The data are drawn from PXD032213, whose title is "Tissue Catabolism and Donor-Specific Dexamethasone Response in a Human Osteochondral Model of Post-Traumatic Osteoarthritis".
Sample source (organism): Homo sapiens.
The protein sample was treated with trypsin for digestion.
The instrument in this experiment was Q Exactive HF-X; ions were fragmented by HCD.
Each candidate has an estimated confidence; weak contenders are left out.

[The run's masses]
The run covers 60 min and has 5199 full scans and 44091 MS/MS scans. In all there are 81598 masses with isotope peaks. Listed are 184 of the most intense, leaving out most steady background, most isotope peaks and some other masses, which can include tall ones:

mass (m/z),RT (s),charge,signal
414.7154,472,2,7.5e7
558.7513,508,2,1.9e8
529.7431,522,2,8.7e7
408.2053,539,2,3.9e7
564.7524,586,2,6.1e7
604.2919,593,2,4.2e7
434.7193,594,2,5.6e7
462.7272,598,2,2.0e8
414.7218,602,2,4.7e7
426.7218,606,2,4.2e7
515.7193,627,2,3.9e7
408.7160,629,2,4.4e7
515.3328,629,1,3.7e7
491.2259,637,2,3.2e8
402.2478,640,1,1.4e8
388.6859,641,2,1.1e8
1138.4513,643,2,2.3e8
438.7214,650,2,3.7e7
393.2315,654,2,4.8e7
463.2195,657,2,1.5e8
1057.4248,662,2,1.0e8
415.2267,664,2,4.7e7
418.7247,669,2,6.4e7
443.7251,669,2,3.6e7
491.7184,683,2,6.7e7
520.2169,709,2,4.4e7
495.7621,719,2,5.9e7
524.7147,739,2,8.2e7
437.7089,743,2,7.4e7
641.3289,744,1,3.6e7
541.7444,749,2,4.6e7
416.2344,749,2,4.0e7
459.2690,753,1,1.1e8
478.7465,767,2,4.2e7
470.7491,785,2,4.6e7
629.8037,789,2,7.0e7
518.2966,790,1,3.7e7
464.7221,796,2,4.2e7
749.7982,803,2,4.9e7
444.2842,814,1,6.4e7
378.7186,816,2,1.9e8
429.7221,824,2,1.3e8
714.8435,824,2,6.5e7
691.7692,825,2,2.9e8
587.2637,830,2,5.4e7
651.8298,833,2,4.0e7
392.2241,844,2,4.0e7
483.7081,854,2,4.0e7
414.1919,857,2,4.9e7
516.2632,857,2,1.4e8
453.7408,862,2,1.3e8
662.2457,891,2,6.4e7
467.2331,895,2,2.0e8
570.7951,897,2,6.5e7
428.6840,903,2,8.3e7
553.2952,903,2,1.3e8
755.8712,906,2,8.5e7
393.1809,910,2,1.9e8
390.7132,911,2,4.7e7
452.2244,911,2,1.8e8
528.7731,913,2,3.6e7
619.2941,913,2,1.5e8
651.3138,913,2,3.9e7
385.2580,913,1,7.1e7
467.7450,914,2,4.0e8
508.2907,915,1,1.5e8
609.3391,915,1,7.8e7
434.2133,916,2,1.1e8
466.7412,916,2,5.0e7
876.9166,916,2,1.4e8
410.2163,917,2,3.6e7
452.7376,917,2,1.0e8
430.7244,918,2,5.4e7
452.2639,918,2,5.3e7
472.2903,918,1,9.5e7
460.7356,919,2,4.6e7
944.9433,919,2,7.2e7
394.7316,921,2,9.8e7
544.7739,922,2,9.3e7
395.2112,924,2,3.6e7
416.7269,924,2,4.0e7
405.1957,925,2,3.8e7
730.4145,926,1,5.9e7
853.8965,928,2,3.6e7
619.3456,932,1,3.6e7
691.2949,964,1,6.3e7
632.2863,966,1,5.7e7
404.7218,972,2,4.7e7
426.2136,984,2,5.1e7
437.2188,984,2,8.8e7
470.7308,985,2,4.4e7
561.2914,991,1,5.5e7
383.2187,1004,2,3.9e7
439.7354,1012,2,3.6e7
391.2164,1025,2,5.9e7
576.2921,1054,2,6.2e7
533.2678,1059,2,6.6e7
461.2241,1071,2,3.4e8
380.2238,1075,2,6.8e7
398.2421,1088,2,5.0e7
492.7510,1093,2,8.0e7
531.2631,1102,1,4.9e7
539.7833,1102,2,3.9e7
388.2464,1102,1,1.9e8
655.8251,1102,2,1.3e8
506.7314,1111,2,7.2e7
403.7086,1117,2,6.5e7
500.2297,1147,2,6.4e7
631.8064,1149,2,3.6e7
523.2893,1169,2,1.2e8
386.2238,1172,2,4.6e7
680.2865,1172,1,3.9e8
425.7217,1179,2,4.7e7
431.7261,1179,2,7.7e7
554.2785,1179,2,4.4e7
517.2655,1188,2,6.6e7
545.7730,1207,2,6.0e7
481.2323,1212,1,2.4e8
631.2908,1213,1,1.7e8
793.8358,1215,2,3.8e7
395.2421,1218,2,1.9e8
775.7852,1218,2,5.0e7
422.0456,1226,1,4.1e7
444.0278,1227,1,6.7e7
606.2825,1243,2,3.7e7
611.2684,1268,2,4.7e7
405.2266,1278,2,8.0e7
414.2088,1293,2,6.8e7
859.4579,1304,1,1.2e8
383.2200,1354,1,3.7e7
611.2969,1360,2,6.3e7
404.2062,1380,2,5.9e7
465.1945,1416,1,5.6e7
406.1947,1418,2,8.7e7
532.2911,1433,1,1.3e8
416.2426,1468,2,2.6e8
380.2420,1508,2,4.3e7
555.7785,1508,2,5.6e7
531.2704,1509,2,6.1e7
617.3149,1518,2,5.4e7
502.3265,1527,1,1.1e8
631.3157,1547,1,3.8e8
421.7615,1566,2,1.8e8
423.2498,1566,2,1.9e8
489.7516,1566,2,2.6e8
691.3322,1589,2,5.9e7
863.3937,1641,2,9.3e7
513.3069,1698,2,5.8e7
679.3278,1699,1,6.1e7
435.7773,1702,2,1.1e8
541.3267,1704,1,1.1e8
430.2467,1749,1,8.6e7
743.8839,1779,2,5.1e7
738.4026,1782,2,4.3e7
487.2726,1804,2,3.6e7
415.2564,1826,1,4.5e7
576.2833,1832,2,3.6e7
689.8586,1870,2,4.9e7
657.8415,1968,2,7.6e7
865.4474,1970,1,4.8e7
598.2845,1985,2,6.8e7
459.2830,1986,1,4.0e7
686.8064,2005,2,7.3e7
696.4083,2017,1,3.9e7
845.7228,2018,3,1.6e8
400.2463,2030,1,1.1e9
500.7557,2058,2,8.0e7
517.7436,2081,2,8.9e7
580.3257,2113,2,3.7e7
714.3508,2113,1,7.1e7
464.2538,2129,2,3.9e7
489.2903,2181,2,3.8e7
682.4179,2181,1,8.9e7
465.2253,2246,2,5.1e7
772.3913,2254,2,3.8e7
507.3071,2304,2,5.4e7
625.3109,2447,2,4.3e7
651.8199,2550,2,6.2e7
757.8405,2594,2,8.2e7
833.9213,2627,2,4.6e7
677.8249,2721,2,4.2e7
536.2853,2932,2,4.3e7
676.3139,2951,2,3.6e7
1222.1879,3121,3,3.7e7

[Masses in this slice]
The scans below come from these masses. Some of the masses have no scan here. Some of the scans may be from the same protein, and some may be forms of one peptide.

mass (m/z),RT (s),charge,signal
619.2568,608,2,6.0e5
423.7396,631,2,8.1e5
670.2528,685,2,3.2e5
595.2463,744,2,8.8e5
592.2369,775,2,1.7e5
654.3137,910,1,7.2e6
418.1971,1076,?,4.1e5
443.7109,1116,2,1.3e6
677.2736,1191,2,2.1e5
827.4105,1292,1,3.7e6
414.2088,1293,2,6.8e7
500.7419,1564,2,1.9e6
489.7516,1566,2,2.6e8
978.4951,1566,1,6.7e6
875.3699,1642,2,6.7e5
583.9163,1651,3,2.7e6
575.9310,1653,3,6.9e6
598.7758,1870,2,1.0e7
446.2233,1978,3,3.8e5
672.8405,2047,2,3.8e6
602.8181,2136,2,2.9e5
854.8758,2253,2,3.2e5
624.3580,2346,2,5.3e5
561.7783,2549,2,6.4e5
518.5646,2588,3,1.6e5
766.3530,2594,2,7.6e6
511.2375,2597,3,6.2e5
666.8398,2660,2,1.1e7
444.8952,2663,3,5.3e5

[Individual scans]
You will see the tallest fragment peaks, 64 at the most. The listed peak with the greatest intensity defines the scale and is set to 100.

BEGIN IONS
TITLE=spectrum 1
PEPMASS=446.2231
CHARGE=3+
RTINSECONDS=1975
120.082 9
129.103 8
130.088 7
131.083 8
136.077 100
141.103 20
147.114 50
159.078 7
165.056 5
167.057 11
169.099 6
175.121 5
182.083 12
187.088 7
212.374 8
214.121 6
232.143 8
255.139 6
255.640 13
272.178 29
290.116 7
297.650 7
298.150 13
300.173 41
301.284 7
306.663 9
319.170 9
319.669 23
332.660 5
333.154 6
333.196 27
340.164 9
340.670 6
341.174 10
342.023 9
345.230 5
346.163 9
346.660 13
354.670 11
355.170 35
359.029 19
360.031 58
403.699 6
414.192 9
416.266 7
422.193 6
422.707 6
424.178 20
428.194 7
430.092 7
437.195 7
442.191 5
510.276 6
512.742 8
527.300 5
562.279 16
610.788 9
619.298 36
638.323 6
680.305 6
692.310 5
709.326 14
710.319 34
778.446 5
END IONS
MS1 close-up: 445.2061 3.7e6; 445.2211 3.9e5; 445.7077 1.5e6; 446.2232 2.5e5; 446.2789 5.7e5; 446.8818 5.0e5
Best candidate: VNVDEVGGEALGR and a sodium ion in place of a proton (+21.982 Da), position not fixed by the fragments
Reliability: 40%
Alternative assignments: none in contention
Protein: Hemoglobin subunit beta (HBB, P68871) (or a close relative), if the peptide is right
Peak annotations: 175.12 y1, 214.12 b2, 232.14 y2, 332.66 y7-NH3^2+, 341.17 y7^2+, 345.23 y3, 416.27 y4, 512.74 y10^2+, 562.28 y11^2+, 610.79 y12-NH3^2+, 619.30 y12^2+, 638.32 b6-H2O

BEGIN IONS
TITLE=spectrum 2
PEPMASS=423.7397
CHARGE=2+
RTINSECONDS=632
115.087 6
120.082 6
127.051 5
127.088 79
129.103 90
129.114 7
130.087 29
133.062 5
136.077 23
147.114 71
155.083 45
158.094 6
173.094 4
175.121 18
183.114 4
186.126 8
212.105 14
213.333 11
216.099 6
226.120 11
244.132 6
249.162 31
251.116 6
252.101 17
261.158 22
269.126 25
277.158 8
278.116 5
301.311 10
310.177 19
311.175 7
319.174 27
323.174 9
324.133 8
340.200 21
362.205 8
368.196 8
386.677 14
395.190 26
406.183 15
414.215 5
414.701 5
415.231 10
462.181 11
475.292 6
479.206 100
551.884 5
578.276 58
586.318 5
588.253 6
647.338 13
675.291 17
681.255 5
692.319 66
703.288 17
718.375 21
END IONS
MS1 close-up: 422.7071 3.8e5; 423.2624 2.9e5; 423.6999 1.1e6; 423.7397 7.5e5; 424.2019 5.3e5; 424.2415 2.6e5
Best candidate: KAGDITNK
Reliability: 99%
Alternative assignments: none in contention
Protein: Integrin-binding sialoprotein (IBSP, P21815)
Peak annotations: 129.10 y1-H2O, 130.09 y1-NH3, 147.11 y1, 183.11 b2-NH3, 244.13 y2-NH3, 261.16 y2, 362.21 y3, 415.23 parent-NH3^2+, 475.29 y4, 586.32 b6, 647.34 y6, 718.38 y7

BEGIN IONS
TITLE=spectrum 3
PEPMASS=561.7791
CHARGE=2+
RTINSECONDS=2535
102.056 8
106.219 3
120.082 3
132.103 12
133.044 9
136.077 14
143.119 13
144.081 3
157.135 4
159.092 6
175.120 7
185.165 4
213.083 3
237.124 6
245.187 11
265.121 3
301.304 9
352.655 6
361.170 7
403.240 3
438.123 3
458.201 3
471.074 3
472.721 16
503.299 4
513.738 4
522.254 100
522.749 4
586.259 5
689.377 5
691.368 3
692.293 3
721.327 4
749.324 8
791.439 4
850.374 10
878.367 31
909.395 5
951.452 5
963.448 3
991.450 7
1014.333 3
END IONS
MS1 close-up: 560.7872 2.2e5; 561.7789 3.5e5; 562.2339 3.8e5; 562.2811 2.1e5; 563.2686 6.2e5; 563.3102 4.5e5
Best candidate: ADRDQYELL
Reliability: 99%
Alternative assignments: none in contention
Protein: Serotransferrin (TF, P02787)
Peak annotations: 102.06 imm E, 132.10 y1, 136.08 imm Y, 245.19 y2, 458.20 b4, 586.26 b5, 721.33 a6, 749.32 b6, 850.37 a7, 878.37 b7, 991.45 b8

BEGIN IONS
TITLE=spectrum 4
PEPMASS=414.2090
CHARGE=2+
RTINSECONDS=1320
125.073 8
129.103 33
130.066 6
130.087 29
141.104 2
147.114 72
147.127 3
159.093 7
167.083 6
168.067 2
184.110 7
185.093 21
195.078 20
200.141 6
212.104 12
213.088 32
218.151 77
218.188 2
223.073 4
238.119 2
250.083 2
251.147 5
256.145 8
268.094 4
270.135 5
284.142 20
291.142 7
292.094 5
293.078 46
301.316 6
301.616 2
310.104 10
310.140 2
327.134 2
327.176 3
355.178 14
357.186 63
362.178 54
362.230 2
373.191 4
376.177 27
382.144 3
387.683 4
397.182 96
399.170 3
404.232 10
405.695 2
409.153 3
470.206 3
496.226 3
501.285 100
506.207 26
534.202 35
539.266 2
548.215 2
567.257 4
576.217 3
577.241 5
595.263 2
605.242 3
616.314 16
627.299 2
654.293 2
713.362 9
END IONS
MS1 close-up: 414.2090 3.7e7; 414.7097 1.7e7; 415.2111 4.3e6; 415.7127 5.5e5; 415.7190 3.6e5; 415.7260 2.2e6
Best candidate: NPDPWAK
Reliability: 99%
Alternative assignments: none in contention
Protein: Serotransferrin (TF, P02787)
Peak annotations: 129.10 y1-H2O, 130.09 y1-NH3, 147.11 y1, 159.09 imm W, 184.11 a2, 185.09 int. PD-CO, 195.08 b2-NH3, 200.14 y2-H2O, 212.10 b2, 213.09 int. PD, 218.15 y2, 251.15 y4^2+, 256.15 int. PW-CO, 284.14 int. PW, 310.10 b3-NH3, 310.14 int. PDP, 327.13 b3, 355.18 int. PWA, 357.19 y6^2+, 399.17 int. DPW, 404.23 y3, 405.70 parent-NH3^2+, 470.21 int. DPWA, 496.23 int. PDPW, 501.29 y4, 567.26 int. PDPWA, 616.31 y5, 713.36 y6

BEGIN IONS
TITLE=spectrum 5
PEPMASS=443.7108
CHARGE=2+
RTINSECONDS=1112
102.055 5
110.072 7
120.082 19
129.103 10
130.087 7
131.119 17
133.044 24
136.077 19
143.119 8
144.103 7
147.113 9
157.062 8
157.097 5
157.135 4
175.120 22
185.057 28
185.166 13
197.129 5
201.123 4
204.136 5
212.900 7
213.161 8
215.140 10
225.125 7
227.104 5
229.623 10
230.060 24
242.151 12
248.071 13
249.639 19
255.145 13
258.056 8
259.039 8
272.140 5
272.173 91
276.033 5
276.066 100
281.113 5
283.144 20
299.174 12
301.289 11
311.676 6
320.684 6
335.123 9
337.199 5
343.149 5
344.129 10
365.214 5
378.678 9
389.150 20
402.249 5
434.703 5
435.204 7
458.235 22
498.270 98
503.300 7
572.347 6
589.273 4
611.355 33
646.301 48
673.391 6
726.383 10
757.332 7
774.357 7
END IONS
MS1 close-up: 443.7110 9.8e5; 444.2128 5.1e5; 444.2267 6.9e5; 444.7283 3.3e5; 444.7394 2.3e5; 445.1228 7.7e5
Best candidate: C[Carbamidomethyl]DLPEPR
Reliability: 95%
Alternative assignments: none in contention
Protein: Serotransferrin (TF, P02787)
Peak annotations: 102.06 imm E, 133.04 a1, 175.12 y1, 227.10 int. PE, 248.07 a2, 249.64 y4^2+, 255.15 y2-NH3, 258.06 b2-H2O, 272.17 y2, 276.07 b2, 389.15 b3, 434.70 parent-H2O^2+, 498.27 y4, 611.36 y5, 726.38 y6

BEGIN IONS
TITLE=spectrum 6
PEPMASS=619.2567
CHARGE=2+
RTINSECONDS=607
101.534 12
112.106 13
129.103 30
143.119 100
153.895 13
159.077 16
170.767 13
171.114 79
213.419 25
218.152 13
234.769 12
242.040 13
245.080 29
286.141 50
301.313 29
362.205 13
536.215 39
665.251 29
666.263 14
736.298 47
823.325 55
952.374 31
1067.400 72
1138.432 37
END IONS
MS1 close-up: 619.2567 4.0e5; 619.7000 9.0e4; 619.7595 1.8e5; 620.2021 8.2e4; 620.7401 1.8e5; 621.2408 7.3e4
Best candidate: VADESAENC[Carbamidomethyl]DK
Reliability: 99%
Alternative assignments: none in contention
Protein: Albumin (ALB, P02768)
Peak annotations: 129.10 y1-H2O, 143.12 a2, 159.08 int. SA, 171.11 b2, 245.08 int. DE, 286.14 b3, 536.22 y4, 665.25 y5, 736.30 y6, 823.33 y7, 952.37 y8, 1067.40 y9, 1138.43 y10

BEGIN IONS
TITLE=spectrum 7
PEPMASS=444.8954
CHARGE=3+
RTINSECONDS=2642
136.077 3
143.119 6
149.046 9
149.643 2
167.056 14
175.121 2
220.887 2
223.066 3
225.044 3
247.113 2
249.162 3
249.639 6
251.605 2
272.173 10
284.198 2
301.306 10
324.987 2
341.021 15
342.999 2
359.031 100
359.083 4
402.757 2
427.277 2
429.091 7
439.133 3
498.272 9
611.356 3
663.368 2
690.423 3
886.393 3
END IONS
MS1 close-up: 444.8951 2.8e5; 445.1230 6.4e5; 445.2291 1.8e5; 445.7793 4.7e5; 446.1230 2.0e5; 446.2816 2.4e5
Against scan 5, the neutral mass is about 446.26 Da heavier. Shared peaks include scan 5's y1, y2, y4, y4^2+ and y5.
Best candidate: GLLYC[Carbamidomethyl]DLPEPR
Reliability: 99%
Alternative assignments: none in contention
Protein: Serotransferrin (TF, P02787)
Peak annotations: 136.08 imm Y, 143.12 a2, 175.12 y1, 249.64 y4^2+, 272.17 y2, 284.20 b3, 498.27 y4, 611.36 y5

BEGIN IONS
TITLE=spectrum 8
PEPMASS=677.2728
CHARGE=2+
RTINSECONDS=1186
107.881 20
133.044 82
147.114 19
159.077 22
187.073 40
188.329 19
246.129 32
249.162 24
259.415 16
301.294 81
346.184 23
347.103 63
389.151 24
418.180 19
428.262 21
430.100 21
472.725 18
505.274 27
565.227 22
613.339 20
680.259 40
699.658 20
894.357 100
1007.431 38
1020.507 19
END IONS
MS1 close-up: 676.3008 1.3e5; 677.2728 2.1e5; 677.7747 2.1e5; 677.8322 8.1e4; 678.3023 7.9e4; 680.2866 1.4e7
Best candidate: GEC[Carbamidomethyl]IDVDEC[Carbamidomethyl]EK
Reliability: 99%
Alternative assignments: none in contention
Protein: Fibrillin-1 (FBN1, P35555)
Peak annotations: 133.04 imm C(cam), 147.11 y1, 159.08 a2, 187.07 b2, 347.10 b3, 389.15 int. C[Carbamidomethyl]ID, 418.18 y3-H2O, 565.23 y4, 680.26 y5, 894.36 y7, 1007.43 y8

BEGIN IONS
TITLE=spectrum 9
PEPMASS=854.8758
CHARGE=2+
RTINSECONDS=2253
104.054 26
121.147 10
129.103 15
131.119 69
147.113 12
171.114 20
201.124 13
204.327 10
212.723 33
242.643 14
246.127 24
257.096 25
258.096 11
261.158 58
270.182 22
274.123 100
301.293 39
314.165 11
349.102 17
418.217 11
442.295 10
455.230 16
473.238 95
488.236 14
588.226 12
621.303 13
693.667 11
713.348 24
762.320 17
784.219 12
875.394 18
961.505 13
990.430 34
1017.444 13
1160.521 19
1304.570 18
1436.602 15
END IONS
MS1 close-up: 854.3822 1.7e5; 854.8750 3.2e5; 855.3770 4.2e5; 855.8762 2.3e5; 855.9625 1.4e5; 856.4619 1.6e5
Best candidate: LC[Carbamidomethyl]MGSGLN[Deamidated]LC[Carbamidomethyl]EPN[Deamidated]NK
Reliability: 90%
Alternative assignments: LC[Carbamidomethyl]MGSGLN[Deamidated]LC[Carbamidomethyl]EPNN[Deamidated]K (5%)
The doubt is over which residue is modified.
Protein: Serotransferrin (TF, P02787)
Peak annotations for the leading candidate: 104.05 imm M, 129.10 y1-H2O, 147.11 y1, 171.11 int. GL, 246.13 a2, 261.16 y2, 274.12 b2, 349.10 int. C[Carbamidomethyl]MG, 455.23 y4-H2O, 473.24 y4, 588.23 b6-H2O, 762.32 y6, 875.39 y7, 990.43 y8, 1160.52 y10, 1304.57 y12

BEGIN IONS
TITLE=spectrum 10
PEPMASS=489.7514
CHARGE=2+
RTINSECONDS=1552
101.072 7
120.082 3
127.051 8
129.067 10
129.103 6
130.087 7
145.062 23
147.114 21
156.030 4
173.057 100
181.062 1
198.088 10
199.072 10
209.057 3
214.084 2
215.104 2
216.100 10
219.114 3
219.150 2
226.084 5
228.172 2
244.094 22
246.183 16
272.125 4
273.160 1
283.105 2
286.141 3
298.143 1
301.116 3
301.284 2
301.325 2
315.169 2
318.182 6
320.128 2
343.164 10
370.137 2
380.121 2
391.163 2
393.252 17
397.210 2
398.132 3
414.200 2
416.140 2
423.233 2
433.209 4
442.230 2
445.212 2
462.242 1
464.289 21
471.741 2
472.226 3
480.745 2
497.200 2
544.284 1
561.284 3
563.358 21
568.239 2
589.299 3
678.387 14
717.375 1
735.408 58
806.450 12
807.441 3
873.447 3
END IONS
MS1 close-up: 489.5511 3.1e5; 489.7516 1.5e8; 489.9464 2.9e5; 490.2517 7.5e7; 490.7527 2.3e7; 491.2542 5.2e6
Best candidate: DGAGDVAFVK
Reliability: 99%
Alternative assignments: none in contention
Protein: Serotransferrin (TF, P02787)
Peak annotations: 101.07 int. GA-CO, 120.08 imm F, 129.07 int. GA, 129.10 y1-H2O, 130.09 y1-NH3, 145.06 a2, 147.11 y1, 173.06 b2, 215.10 int. DV, 216.10 a3, 219.11 int. AF, 226.08 b3-H2O, 228.17 y2-H2O, 244.09 b3, 246.18 y2, 272.13 int. GDV, 283.11 b4-H2O, 286.14 int. DVA, 301.12 b4, 318.18 int. VAF, 343.16 int. AGDV, 393.25 y3, 398.13 b5-H2O, 416.14 b5, 423.23 y9-H2O^2+, 433.21 int. DVAF, 464.29 y4, 480.75 parent-H2O^2+, 497.20 b6-H2O, 563.36 y5, 568.24 b7-H2O, 678.39 y6, 735.41 y7, 806.45 y8

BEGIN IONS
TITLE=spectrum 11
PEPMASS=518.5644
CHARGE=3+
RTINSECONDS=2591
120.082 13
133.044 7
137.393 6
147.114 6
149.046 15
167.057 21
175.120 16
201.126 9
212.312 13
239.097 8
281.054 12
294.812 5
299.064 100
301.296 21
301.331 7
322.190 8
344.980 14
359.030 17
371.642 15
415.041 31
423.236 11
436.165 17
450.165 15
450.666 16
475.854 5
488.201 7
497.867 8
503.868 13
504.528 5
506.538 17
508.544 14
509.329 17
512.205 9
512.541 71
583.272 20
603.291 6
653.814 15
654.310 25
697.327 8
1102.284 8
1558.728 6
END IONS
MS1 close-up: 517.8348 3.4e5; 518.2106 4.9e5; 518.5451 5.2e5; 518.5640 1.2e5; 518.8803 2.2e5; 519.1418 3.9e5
Best candidate: C[Carbamidomethyl]STSSLLEAC[Carbamidomethyl]TFR and a sodium ion in place of a proton (+21.982 Da), position not fixed by the fragments
Reliability: 90%
Alternative assignments: none in contention
Protein: Serotransferrin (TF, P02787)
Peak annotations: 120.08 imm F, 133.04 a1, 175.12 y1, 322.19 y2, 423.24 y3, 583.27 y4, 603.29 y10^2+, 653.81 y11^2+, 654.31 y5, 697.33 y12^2+

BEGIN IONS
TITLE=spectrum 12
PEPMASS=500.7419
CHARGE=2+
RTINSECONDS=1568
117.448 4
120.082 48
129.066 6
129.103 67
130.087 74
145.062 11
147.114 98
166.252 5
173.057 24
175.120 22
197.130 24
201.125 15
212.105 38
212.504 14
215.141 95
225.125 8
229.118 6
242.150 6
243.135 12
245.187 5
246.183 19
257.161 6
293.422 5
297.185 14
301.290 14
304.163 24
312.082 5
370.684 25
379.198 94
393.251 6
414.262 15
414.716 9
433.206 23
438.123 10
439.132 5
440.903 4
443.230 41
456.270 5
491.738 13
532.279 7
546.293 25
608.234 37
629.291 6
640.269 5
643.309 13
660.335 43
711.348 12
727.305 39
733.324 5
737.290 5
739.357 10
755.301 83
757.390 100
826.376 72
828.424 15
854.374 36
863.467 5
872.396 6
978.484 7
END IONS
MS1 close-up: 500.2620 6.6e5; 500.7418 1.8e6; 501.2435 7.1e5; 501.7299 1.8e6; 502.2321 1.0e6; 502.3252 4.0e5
Against scan 10, this peptide measures about 21.98 Da heavier. The peaks in common include scan 10's b2, y1, y2 and y3. Shifted by that mass: scan 10's b5 to 438.12, y7 to 757.39, y8 to 828.42.
Best candidate: DGAGDVAFVK and a sodium ion in place of a proton (+21.982 Da), position not fixed by the fragments
Reliability: 90%
Alternative assignments: none in contention
Protein: Serotransferrin (TF, P02787)
Peak annotations: 120.08 imm F, 129.07 int. GA, 129.10 y1-H2O, 130.09 y1-NH3, 145.06 a2, 147.11 y1, 173.06 b2, 246.18 y2, 370.68 y7-NH3^2+, 379.20 y7^2+, 393.25 y3, 414.72 y8^2+, 438.12 b5, 443.23 y9^2+, 491.74 parent-H2O^2+, 608.23 b7, 727.31 a8, 737.29 b8-H2O, 755.30 b8, 757.39 y7, 826.38 a9, 828.42 y8, 854.37 b9

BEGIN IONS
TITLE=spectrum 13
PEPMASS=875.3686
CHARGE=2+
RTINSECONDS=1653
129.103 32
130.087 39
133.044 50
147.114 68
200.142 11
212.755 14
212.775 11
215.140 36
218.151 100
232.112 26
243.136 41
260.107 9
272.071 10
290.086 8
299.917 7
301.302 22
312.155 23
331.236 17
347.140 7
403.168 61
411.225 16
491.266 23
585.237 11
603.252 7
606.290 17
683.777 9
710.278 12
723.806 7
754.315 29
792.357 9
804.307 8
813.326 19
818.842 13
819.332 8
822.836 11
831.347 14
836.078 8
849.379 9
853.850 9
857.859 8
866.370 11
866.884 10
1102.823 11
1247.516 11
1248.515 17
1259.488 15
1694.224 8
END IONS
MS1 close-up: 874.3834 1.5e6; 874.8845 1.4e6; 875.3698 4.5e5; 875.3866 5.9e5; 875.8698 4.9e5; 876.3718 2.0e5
Best candidate: IEC[Carbamidomethyl]VSAETTEDC[Carbamidomethyl]IAK plus an aluminium ion in place of three protons (+23.958 Da), site not determined
Reliability: 90%
Alternative assignments: none in contention
Protein: Serotransferrin (TF, P02787)
Peak annotations: 129.10 y1-H2O, 130.09 y1-NH3, 133.04 imm C(cam), 147.11 y1, 200.14 y2-H2O, 215.14 a2, 218.15 y2, 232.11 int. C[Carbamidomethyl]V-CO, 243.14 b2, 260.11 int. C[Carbamidomethyl]V, 331.24 y3, 347.14 int. C[Carbamidomethyl]VS, 403.17 b3, 491.27 y4, 606.29 y5, 754.32 y13^2+, 818.84 y14^2+, 866.37 parent-H2O^2+, 1248.52 y11, 1259.49 b11

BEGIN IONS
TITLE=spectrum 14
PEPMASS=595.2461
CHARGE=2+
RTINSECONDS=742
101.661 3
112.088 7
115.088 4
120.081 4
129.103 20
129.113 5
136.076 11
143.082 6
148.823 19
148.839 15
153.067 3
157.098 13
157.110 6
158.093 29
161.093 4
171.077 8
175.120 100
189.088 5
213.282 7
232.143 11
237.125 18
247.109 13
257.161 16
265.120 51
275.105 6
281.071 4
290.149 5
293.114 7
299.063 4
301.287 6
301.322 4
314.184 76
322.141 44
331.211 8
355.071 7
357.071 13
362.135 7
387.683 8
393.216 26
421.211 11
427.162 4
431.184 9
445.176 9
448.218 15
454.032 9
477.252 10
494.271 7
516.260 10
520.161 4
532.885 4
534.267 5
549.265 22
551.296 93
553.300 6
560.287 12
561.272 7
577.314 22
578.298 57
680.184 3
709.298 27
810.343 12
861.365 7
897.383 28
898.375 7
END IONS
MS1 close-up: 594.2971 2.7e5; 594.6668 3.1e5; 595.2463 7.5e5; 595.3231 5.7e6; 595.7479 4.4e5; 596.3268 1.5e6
Best candidate: EYSTC[Carbamidomethyl]TSEGR
Reliability: 99%
Alternative assignments: none in contention
Protein: Matrix metalloproteinase-9 (MMP9, P14780)
Peak annotations: 112.09 imm R-NH3, 129.11 imm R, 136.08 imm Y, 157.11 y1-H2O, 158.09 y1-NH3, 175.12 y1, 232.14 y2, 265.12 a2, 275.11 b2-H2O, 293.11 b2, 362.14 b3-H2O, 431.18 y4-NH3, 448.22 y4, 549.27 y5, 709.30 y6, 810.34 y7, 897.38 y8

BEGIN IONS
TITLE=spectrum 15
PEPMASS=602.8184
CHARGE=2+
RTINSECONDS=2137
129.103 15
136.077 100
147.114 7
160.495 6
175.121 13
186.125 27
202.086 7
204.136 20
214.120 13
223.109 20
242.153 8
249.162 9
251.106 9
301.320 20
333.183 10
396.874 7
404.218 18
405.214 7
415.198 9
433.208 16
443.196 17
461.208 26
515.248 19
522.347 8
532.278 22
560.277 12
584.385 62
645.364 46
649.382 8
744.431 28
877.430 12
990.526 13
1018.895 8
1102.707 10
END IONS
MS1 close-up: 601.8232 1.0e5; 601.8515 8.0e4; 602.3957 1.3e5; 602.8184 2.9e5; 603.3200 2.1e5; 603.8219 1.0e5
Best candidate: [Gln->pyro-Glu]-QVSYVIQAEGK
Reliability: 99%
Alternative assignments: none in contention
Protein: Disintegrin and metalloproteinase domain-containing protein 9 (ADAM9, Q13443)
Peak annotations: 129.10 y1-H2O, 136.08 imm Y, 147.11 y1, 186.13 y2-H2O, 204.14 y2, 223.11 int. SY-CO, 242.15 int. IQ, 251.11 int. SY, 333.18 y3, 404.22 y4, 443.20 b4-H2O, 461.21 b4, 515.25 y5-NH3, 532.28 y5, 560.28 b5, 645.36 y6, 744.43 y7

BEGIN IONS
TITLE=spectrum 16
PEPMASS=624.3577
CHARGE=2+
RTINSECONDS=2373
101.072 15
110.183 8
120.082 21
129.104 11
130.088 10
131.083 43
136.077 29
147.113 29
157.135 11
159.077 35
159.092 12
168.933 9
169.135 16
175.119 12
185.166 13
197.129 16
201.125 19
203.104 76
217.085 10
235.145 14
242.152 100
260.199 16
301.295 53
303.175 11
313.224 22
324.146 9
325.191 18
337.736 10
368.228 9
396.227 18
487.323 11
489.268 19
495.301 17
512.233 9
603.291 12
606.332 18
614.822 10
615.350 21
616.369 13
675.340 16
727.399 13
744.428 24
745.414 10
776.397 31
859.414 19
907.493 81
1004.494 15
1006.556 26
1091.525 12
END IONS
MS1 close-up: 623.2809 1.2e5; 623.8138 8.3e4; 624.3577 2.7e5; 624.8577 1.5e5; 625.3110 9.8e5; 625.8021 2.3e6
Best candidate: AGLVYQEAGVLK
Reliability: 99%
Alternative assignments: none in contention
Protein: Bactericidal permeability-increasing protein (BPI, P17213)
Peak annotations: 101.07 a2, 129.10 y1-H2O, 130.09 y1-NH3, 136.08 imm Y, 147.11 y1, 242.15 b3, 260.20 y2, 487.32 y5, 615.35 parent-H2O^2+, 616.37 y6, 727.40 y7-NH3, 744.43 y7, 907.49 y8, 1006.56 y9

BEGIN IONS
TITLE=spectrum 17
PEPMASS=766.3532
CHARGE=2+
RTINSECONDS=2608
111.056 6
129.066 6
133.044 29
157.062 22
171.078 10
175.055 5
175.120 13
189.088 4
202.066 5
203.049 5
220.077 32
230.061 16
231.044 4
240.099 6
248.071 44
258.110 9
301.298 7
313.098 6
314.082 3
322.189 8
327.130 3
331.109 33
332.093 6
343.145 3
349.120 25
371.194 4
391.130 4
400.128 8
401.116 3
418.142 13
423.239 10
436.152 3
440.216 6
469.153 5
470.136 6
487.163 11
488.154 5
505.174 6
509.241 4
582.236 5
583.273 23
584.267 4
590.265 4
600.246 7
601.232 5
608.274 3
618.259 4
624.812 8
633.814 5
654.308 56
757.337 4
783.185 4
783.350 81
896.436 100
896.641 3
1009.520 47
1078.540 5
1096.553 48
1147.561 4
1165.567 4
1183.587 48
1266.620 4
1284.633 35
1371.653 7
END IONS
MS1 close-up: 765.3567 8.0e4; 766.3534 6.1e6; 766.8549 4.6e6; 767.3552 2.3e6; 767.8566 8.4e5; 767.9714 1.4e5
Against scan 11, this peptide measures about 21.98 Da lighter. The peaks in common include that scan's y1, y2, y3, y4 and y5.
Best candidate: C[Carbamidomethyl]STSSLLEAC[Carbamidomethyl]TFR
Reliability: 99%
Alternative assignments: none in contention
Protein: Serotransferrin (TF, P02787)
Peak annotations: 133.04 a1, 171.08 int. ST-H2O, 175.12 y1, 189.09 int. ST, 220.08 a2, 230.06 b2-H2O, 248.07 b2, 322.19 y2, 331.11 b3-H2O, 349.12 b3, 418.14 b4-H2O, 423.24 y3, 436.15 b4, 505.17 b5-H2O, 583.27 y4, 618.26 b6-H2O, 633.81 y11-H2O^2+, 654.31 y5, 783.35 y6, 896.44 y7, 1009.52 y8, 1078.54 y9-H2O, 1096.55 y9, 1165.57 y10-H2O, 1183.59 y10, 1266.62 y11-H2O, 1284.63 y11

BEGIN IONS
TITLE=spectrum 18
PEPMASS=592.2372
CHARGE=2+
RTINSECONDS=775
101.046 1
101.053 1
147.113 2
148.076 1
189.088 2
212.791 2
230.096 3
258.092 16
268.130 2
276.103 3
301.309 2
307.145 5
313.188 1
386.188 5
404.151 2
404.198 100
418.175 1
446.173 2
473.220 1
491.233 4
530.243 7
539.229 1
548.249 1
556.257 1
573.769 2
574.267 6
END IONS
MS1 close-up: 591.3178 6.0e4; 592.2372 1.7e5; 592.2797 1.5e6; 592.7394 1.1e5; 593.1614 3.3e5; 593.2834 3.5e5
Best candidate: unassigned

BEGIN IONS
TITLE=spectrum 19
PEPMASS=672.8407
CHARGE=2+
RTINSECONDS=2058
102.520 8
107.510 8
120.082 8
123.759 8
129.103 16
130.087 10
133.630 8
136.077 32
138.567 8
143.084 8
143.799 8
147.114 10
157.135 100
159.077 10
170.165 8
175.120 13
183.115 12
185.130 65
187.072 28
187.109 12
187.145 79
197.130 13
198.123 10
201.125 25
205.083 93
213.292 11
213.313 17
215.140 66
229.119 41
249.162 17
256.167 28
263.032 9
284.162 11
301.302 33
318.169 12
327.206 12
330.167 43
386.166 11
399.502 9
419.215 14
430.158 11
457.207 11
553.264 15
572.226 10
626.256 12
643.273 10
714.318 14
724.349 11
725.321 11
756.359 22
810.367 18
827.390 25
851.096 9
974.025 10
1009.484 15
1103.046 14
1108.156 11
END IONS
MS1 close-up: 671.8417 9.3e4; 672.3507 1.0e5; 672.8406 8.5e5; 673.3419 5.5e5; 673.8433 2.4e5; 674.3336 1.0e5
Best candidate: AIAANEADAVTLDA
Reliability: 99%
Alternative assignments: none in contention
Protein: Serotransferrin (TF, P02787)
Peak annotations: 157.14 a2, 185.13 b2, 187.07 y2-H2O, 205.08 y2, 256.17 b3, 318.17 y3, 327.21 b4, 330.17 int. TLD, 419.22 y4, 430.16 int. NEAD, 553.26 b6-NH3, 756.36 b8, 810.37 b9-NH3, 827.39 b9

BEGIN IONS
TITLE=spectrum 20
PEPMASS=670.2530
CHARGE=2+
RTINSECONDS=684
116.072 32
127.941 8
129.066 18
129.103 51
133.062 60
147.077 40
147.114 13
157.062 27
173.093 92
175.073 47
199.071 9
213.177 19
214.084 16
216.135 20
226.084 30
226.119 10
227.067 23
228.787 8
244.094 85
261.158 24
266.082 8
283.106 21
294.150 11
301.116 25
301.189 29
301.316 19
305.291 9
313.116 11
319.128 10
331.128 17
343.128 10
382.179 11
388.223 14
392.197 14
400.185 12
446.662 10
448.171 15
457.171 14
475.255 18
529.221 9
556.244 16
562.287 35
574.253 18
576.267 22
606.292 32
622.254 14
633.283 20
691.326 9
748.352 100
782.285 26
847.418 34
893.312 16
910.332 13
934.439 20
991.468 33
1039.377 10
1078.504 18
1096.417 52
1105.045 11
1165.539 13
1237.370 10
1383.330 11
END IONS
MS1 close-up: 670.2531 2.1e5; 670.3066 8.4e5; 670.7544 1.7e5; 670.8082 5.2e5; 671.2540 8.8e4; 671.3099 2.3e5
Best candidate: DQGEQC[Carbamidomethyl]DDMNK
Reliability: 99%
Alternative assignments: none in contention
Protein: Pappalysin-1 (PAPPA, Q13219)
Peak annotations: 129.10 y1-H2O, 147.11 y1, 226.08 b2-H2O, 227.07 b2-NH3, 244.09 b2, 261.16 y2, 283.11 b3-H2O, 301.12 b3, 392.20 y3, 622.25 y5, 782.29 y6, 893.31 y7-NH3, 910.33 y7, 1039.38 y8, 1096.42 y9

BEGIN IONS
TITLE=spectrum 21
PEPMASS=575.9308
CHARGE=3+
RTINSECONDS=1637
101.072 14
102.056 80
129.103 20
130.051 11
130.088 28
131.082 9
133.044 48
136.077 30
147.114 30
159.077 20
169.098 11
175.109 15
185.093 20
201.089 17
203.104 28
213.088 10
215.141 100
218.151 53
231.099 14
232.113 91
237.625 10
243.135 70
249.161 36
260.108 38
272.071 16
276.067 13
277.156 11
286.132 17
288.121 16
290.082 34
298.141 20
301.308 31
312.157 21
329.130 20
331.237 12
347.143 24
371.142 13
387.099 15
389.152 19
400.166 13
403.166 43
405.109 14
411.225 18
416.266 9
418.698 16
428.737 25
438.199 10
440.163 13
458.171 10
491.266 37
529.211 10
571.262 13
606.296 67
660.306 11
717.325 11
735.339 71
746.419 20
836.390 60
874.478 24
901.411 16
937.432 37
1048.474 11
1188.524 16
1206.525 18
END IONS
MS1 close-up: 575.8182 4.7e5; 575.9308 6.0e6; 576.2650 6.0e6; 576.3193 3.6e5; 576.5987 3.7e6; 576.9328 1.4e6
Against scan 13, this peptide measures about 23.95 Da lighter. The peaks in common include that scan's b2, b3, y1, y2, y3, y4 and y5.
Best candidate: IEC[Carbamidomethyl]VSAETTEDC[Carbamidomethyl]IAK
Reliability: 99%
Alternative assignments: none in contention
Protein: Serotransferrin (TF, P02787)
Peak annotations: 102.06 imm E, 129.10 y1-H2O, 130.09 y1-NH3, 131.08 int. SA-CO, 133.04 imm C(cam), 147.11 y1, 159.08 int. SA, 175.11 int. TT-CO, 185.09 int. TT-H2O, 201.09 int. AE, 203.10 int. TT, 213.09 int. ET-H2O, 215.14 a2, 218.15 y2, 231.10 int. ET, 232.11 int. C[Carbamidomethyl]V-CO, 237.63 y4-NH3^2+, 243.14 b2, 260.11 int. C[Carbamidomethyl]V, 272.07 int. EC[Carbamidomethyl]-H2O, 276.07 int. DC[Carbamidomethyl], 288.12 int. SAE, 290.08 int. EC[Carbamidomethyl], 329.13 int. C[Carbamidomethyl]VS-H2O, 331.24 y3, 347.14 int. C[Carbamidomethyl]VS, 371.14 int. EC[Carbamidomethyl]V-H2O, 387.10 int. EDC[Carbamidomethyl]-H2O, 389.15 int. EC[Carbamidomethyl]V, 403.17 b3, 405.11 int. EDC[Carbamidomethyl], 418.70 y7^2+, 491.27 y4, 571.26 b5-H2O, 606.30 y5, 660.31 b6, 717.33 y6-H2O, 735.34 y6, 836.39 y7, 937.43 y8, 1048.47 y9-H2O

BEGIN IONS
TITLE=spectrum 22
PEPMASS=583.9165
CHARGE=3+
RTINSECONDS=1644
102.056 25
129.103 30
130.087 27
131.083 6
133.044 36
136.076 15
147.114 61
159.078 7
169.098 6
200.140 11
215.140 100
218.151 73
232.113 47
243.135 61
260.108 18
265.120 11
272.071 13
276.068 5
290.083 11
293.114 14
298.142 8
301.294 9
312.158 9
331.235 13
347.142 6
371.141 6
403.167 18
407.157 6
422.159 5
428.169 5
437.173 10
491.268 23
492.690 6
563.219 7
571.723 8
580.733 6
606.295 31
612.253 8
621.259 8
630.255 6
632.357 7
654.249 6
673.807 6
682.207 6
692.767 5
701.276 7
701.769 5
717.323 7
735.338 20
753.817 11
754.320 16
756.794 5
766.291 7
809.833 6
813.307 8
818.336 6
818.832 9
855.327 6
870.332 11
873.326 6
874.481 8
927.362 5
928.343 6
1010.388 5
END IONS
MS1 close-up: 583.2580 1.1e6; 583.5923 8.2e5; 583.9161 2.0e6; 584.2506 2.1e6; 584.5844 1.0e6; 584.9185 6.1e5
Same neutral mass as scan 13, in a different charge state and at about the same time. Recurring here: scan 13's b2, b3, y1, y2, y3, y4, y5 and y14^2+.
Best candidate: IEC[Carbamidomethyl]VSAETTEDC[Carbamidomethyl]IAK, carrying an aluminium ion in place of three protons (+23.958 Da) at an undetermined site
Reliability: 90%
Alternative assignments: none in contention
Protein: Serotransferrin (TF, P02787)
Peak annotations: 102.06 imm E, 129.10 y1-H2O, 130.09 y1-NH3, 131.08 int. SA-CO, 133.04 imm C(cam), 147.11 y1, 159.08 int. SA, 200.14 y2-H2O, 215.14 a2, 218.15 y2, 232.11 int. C[Carbamidomethyl]V-CO, 243.14 b2, 260.11 int. C[Carbamidomethyl]V, 272.07 int. EC[Carbamidomethyl]-H2O, 276.07 int. DC[Carbamidomethyl], 290.08 int. EC[Carbamidomethyl], 331.24 y3, 347.14 int. C[Carbamidomethyl]VS, 403.17 b3, 491.27 y4, 606.30 y5, 717.32 y6-H2O, 735.34 y6, 813.31 b7, 818.83 y14^2+

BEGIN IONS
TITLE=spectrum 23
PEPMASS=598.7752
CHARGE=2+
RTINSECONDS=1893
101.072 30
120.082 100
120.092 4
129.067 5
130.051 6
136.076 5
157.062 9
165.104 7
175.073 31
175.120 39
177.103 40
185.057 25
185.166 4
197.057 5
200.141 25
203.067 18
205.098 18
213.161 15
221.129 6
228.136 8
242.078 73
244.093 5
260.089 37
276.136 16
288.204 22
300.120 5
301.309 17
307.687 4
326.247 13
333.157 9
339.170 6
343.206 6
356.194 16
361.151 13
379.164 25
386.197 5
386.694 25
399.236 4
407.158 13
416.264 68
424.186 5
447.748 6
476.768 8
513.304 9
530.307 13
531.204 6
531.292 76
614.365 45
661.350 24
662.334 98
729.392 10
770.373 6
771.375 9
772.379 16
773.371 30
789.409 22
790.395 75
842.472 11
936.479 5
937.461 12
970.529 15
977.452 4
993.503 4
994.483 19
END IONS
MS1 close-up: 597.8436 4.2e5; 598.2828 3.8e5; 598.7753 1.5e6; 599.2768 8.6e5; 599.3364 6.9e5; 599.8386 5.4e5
Best candidate: DSGFQMN[Deamidated]QLR
Reliability: 98%
Alternative assignments: none in contention
Protein: Serotransferrin (TF, P02787)
Peak annotations: 101.07 imm Q, 120.08 imm F, 175.07 a2, 175.12 y1, 177.10 int. GF-CO, 185.06 b2-H2O, 203.07 b2, 205.10 int. GF, 242.08 b3-H2O, 244.09 int. N[Deamidated]Q, 260.09 b3, 276.14 int. FQ, 288.20 y2, 333.16 int. GFQ, 379.16 a4, 399.24 y3-NH3, 407.16 b4, 416.26 y3, 531.29 y4, 662.33 y5, 773.37 y6-NH3, 790.40 y6, 937.46 y7, 977.45 y8-NH3, 994.48 y8

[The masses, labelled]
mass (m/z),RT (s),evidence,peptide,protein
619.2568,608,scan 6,VADESAENC[Carbamidomethyl]DK,ALB
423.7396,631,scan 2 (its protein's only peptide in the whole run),KAGDITNK,IBSP (rests on one peptide)
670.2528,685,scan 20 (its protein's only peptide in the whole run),DQGEQC[Carbamidomethyl]DDMNK,PAPPA (rests on one peptide)
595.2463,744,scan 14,EYSTC[Carbamidomethyl]TSEGR,MMP9
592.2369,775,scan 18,not assigned,-
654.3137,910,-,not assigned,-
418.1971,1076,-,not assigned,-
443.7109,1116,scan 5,C[Carbamidomethyl]DLPEPR,TF
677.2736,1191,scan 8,GEC[Carbamidomethyl]IDVDEC[Carbamidomethyl]EK,FBN1
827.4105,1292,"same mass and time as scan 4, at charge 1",NPDPWAK,TF
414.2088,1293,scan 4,NPDPWAK,TF
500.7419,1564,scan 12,DGAGDVAFVK with a sodium ion in place of a proton (+21.982 Da) (unlocalised),TF
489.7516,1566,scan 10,DGAGDVAFVK,TF
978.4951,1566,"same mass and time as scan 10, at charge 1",DGAGDVAFVK,TF
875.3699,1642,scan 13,"IEC[Carbamidomethyl]VSAETTEDC[Carbamidomethyl]IAK, carrying an aluminium ion in place of three protons (+23.958 Da) at an undetermined site",TF
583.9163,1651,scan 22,IEC[Carbamidomethyl]VSAETTEDC[Carbamidomethyl]IAK + an aluminium ion in place of three protons (+23.958 Da) (site open),TF
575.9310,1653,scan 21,IEC[Carbamidomethyl]VSAETTEDC[Carbamidomethyl]IAK,TF
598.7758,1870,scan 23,DSGFQMN[Deamidated]QLR,TF
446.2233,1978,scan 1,VNVDEVGGEALGR + a sodium ion in place of a proton (+21.982 Da) (site open) (only a guess),"HBB (or a close relative), if the peptide is right"
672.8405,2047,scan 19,AIAANEADAVTLDA,TF
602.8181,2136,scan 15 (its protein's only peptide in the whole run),[Gln->pyro-Glu]-QVSYVIQAEGK,ADAM9 (rests on one peptide)
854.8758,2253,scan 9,LC[Carbamidomethyl]MGSGLN[Deamidated]LC[Carbamidomethyl]EPN[Deamidated]NK (site uncertain),TF
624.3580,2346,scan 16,AGLVYQEAGVLK,BPI
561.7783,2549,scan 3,ADRDQYELL,TF
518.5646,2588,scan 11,"C[Carbamidomethyl]STSSLLEAC[Carbamidomethyl]TFR plus a sodium ion in place of a proton (+21.982 Da), site not determined",TF
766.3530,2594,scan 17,C[Carbamidomethyl]STSSLLEAC[Carbamidomethyl]TFR,TF
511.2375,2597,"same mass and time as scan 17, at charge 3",C[Carbamidomethyl]STSSLLEAC[Carbamidomethyl]TFR,TF
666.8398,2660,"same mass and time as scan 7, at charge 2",GLLYC[Carbamidomethyl]DLPEPR,TF
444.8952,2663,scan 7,GLLYC[Carbamidomethyl]DLPEPR,TF

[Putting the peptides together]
- Scans 3, 4, 5, 7, 9, 10, 11, 12, 13, 17, 19, 21, 22 and 23: 10 peptides of Serotransferrin (TF, P02787). These scans cover residues 70-83, 123-132, 152-162, 216-225, 237-245, 385-399, 516-530, 565-571 and 684-696 of its 698 residues.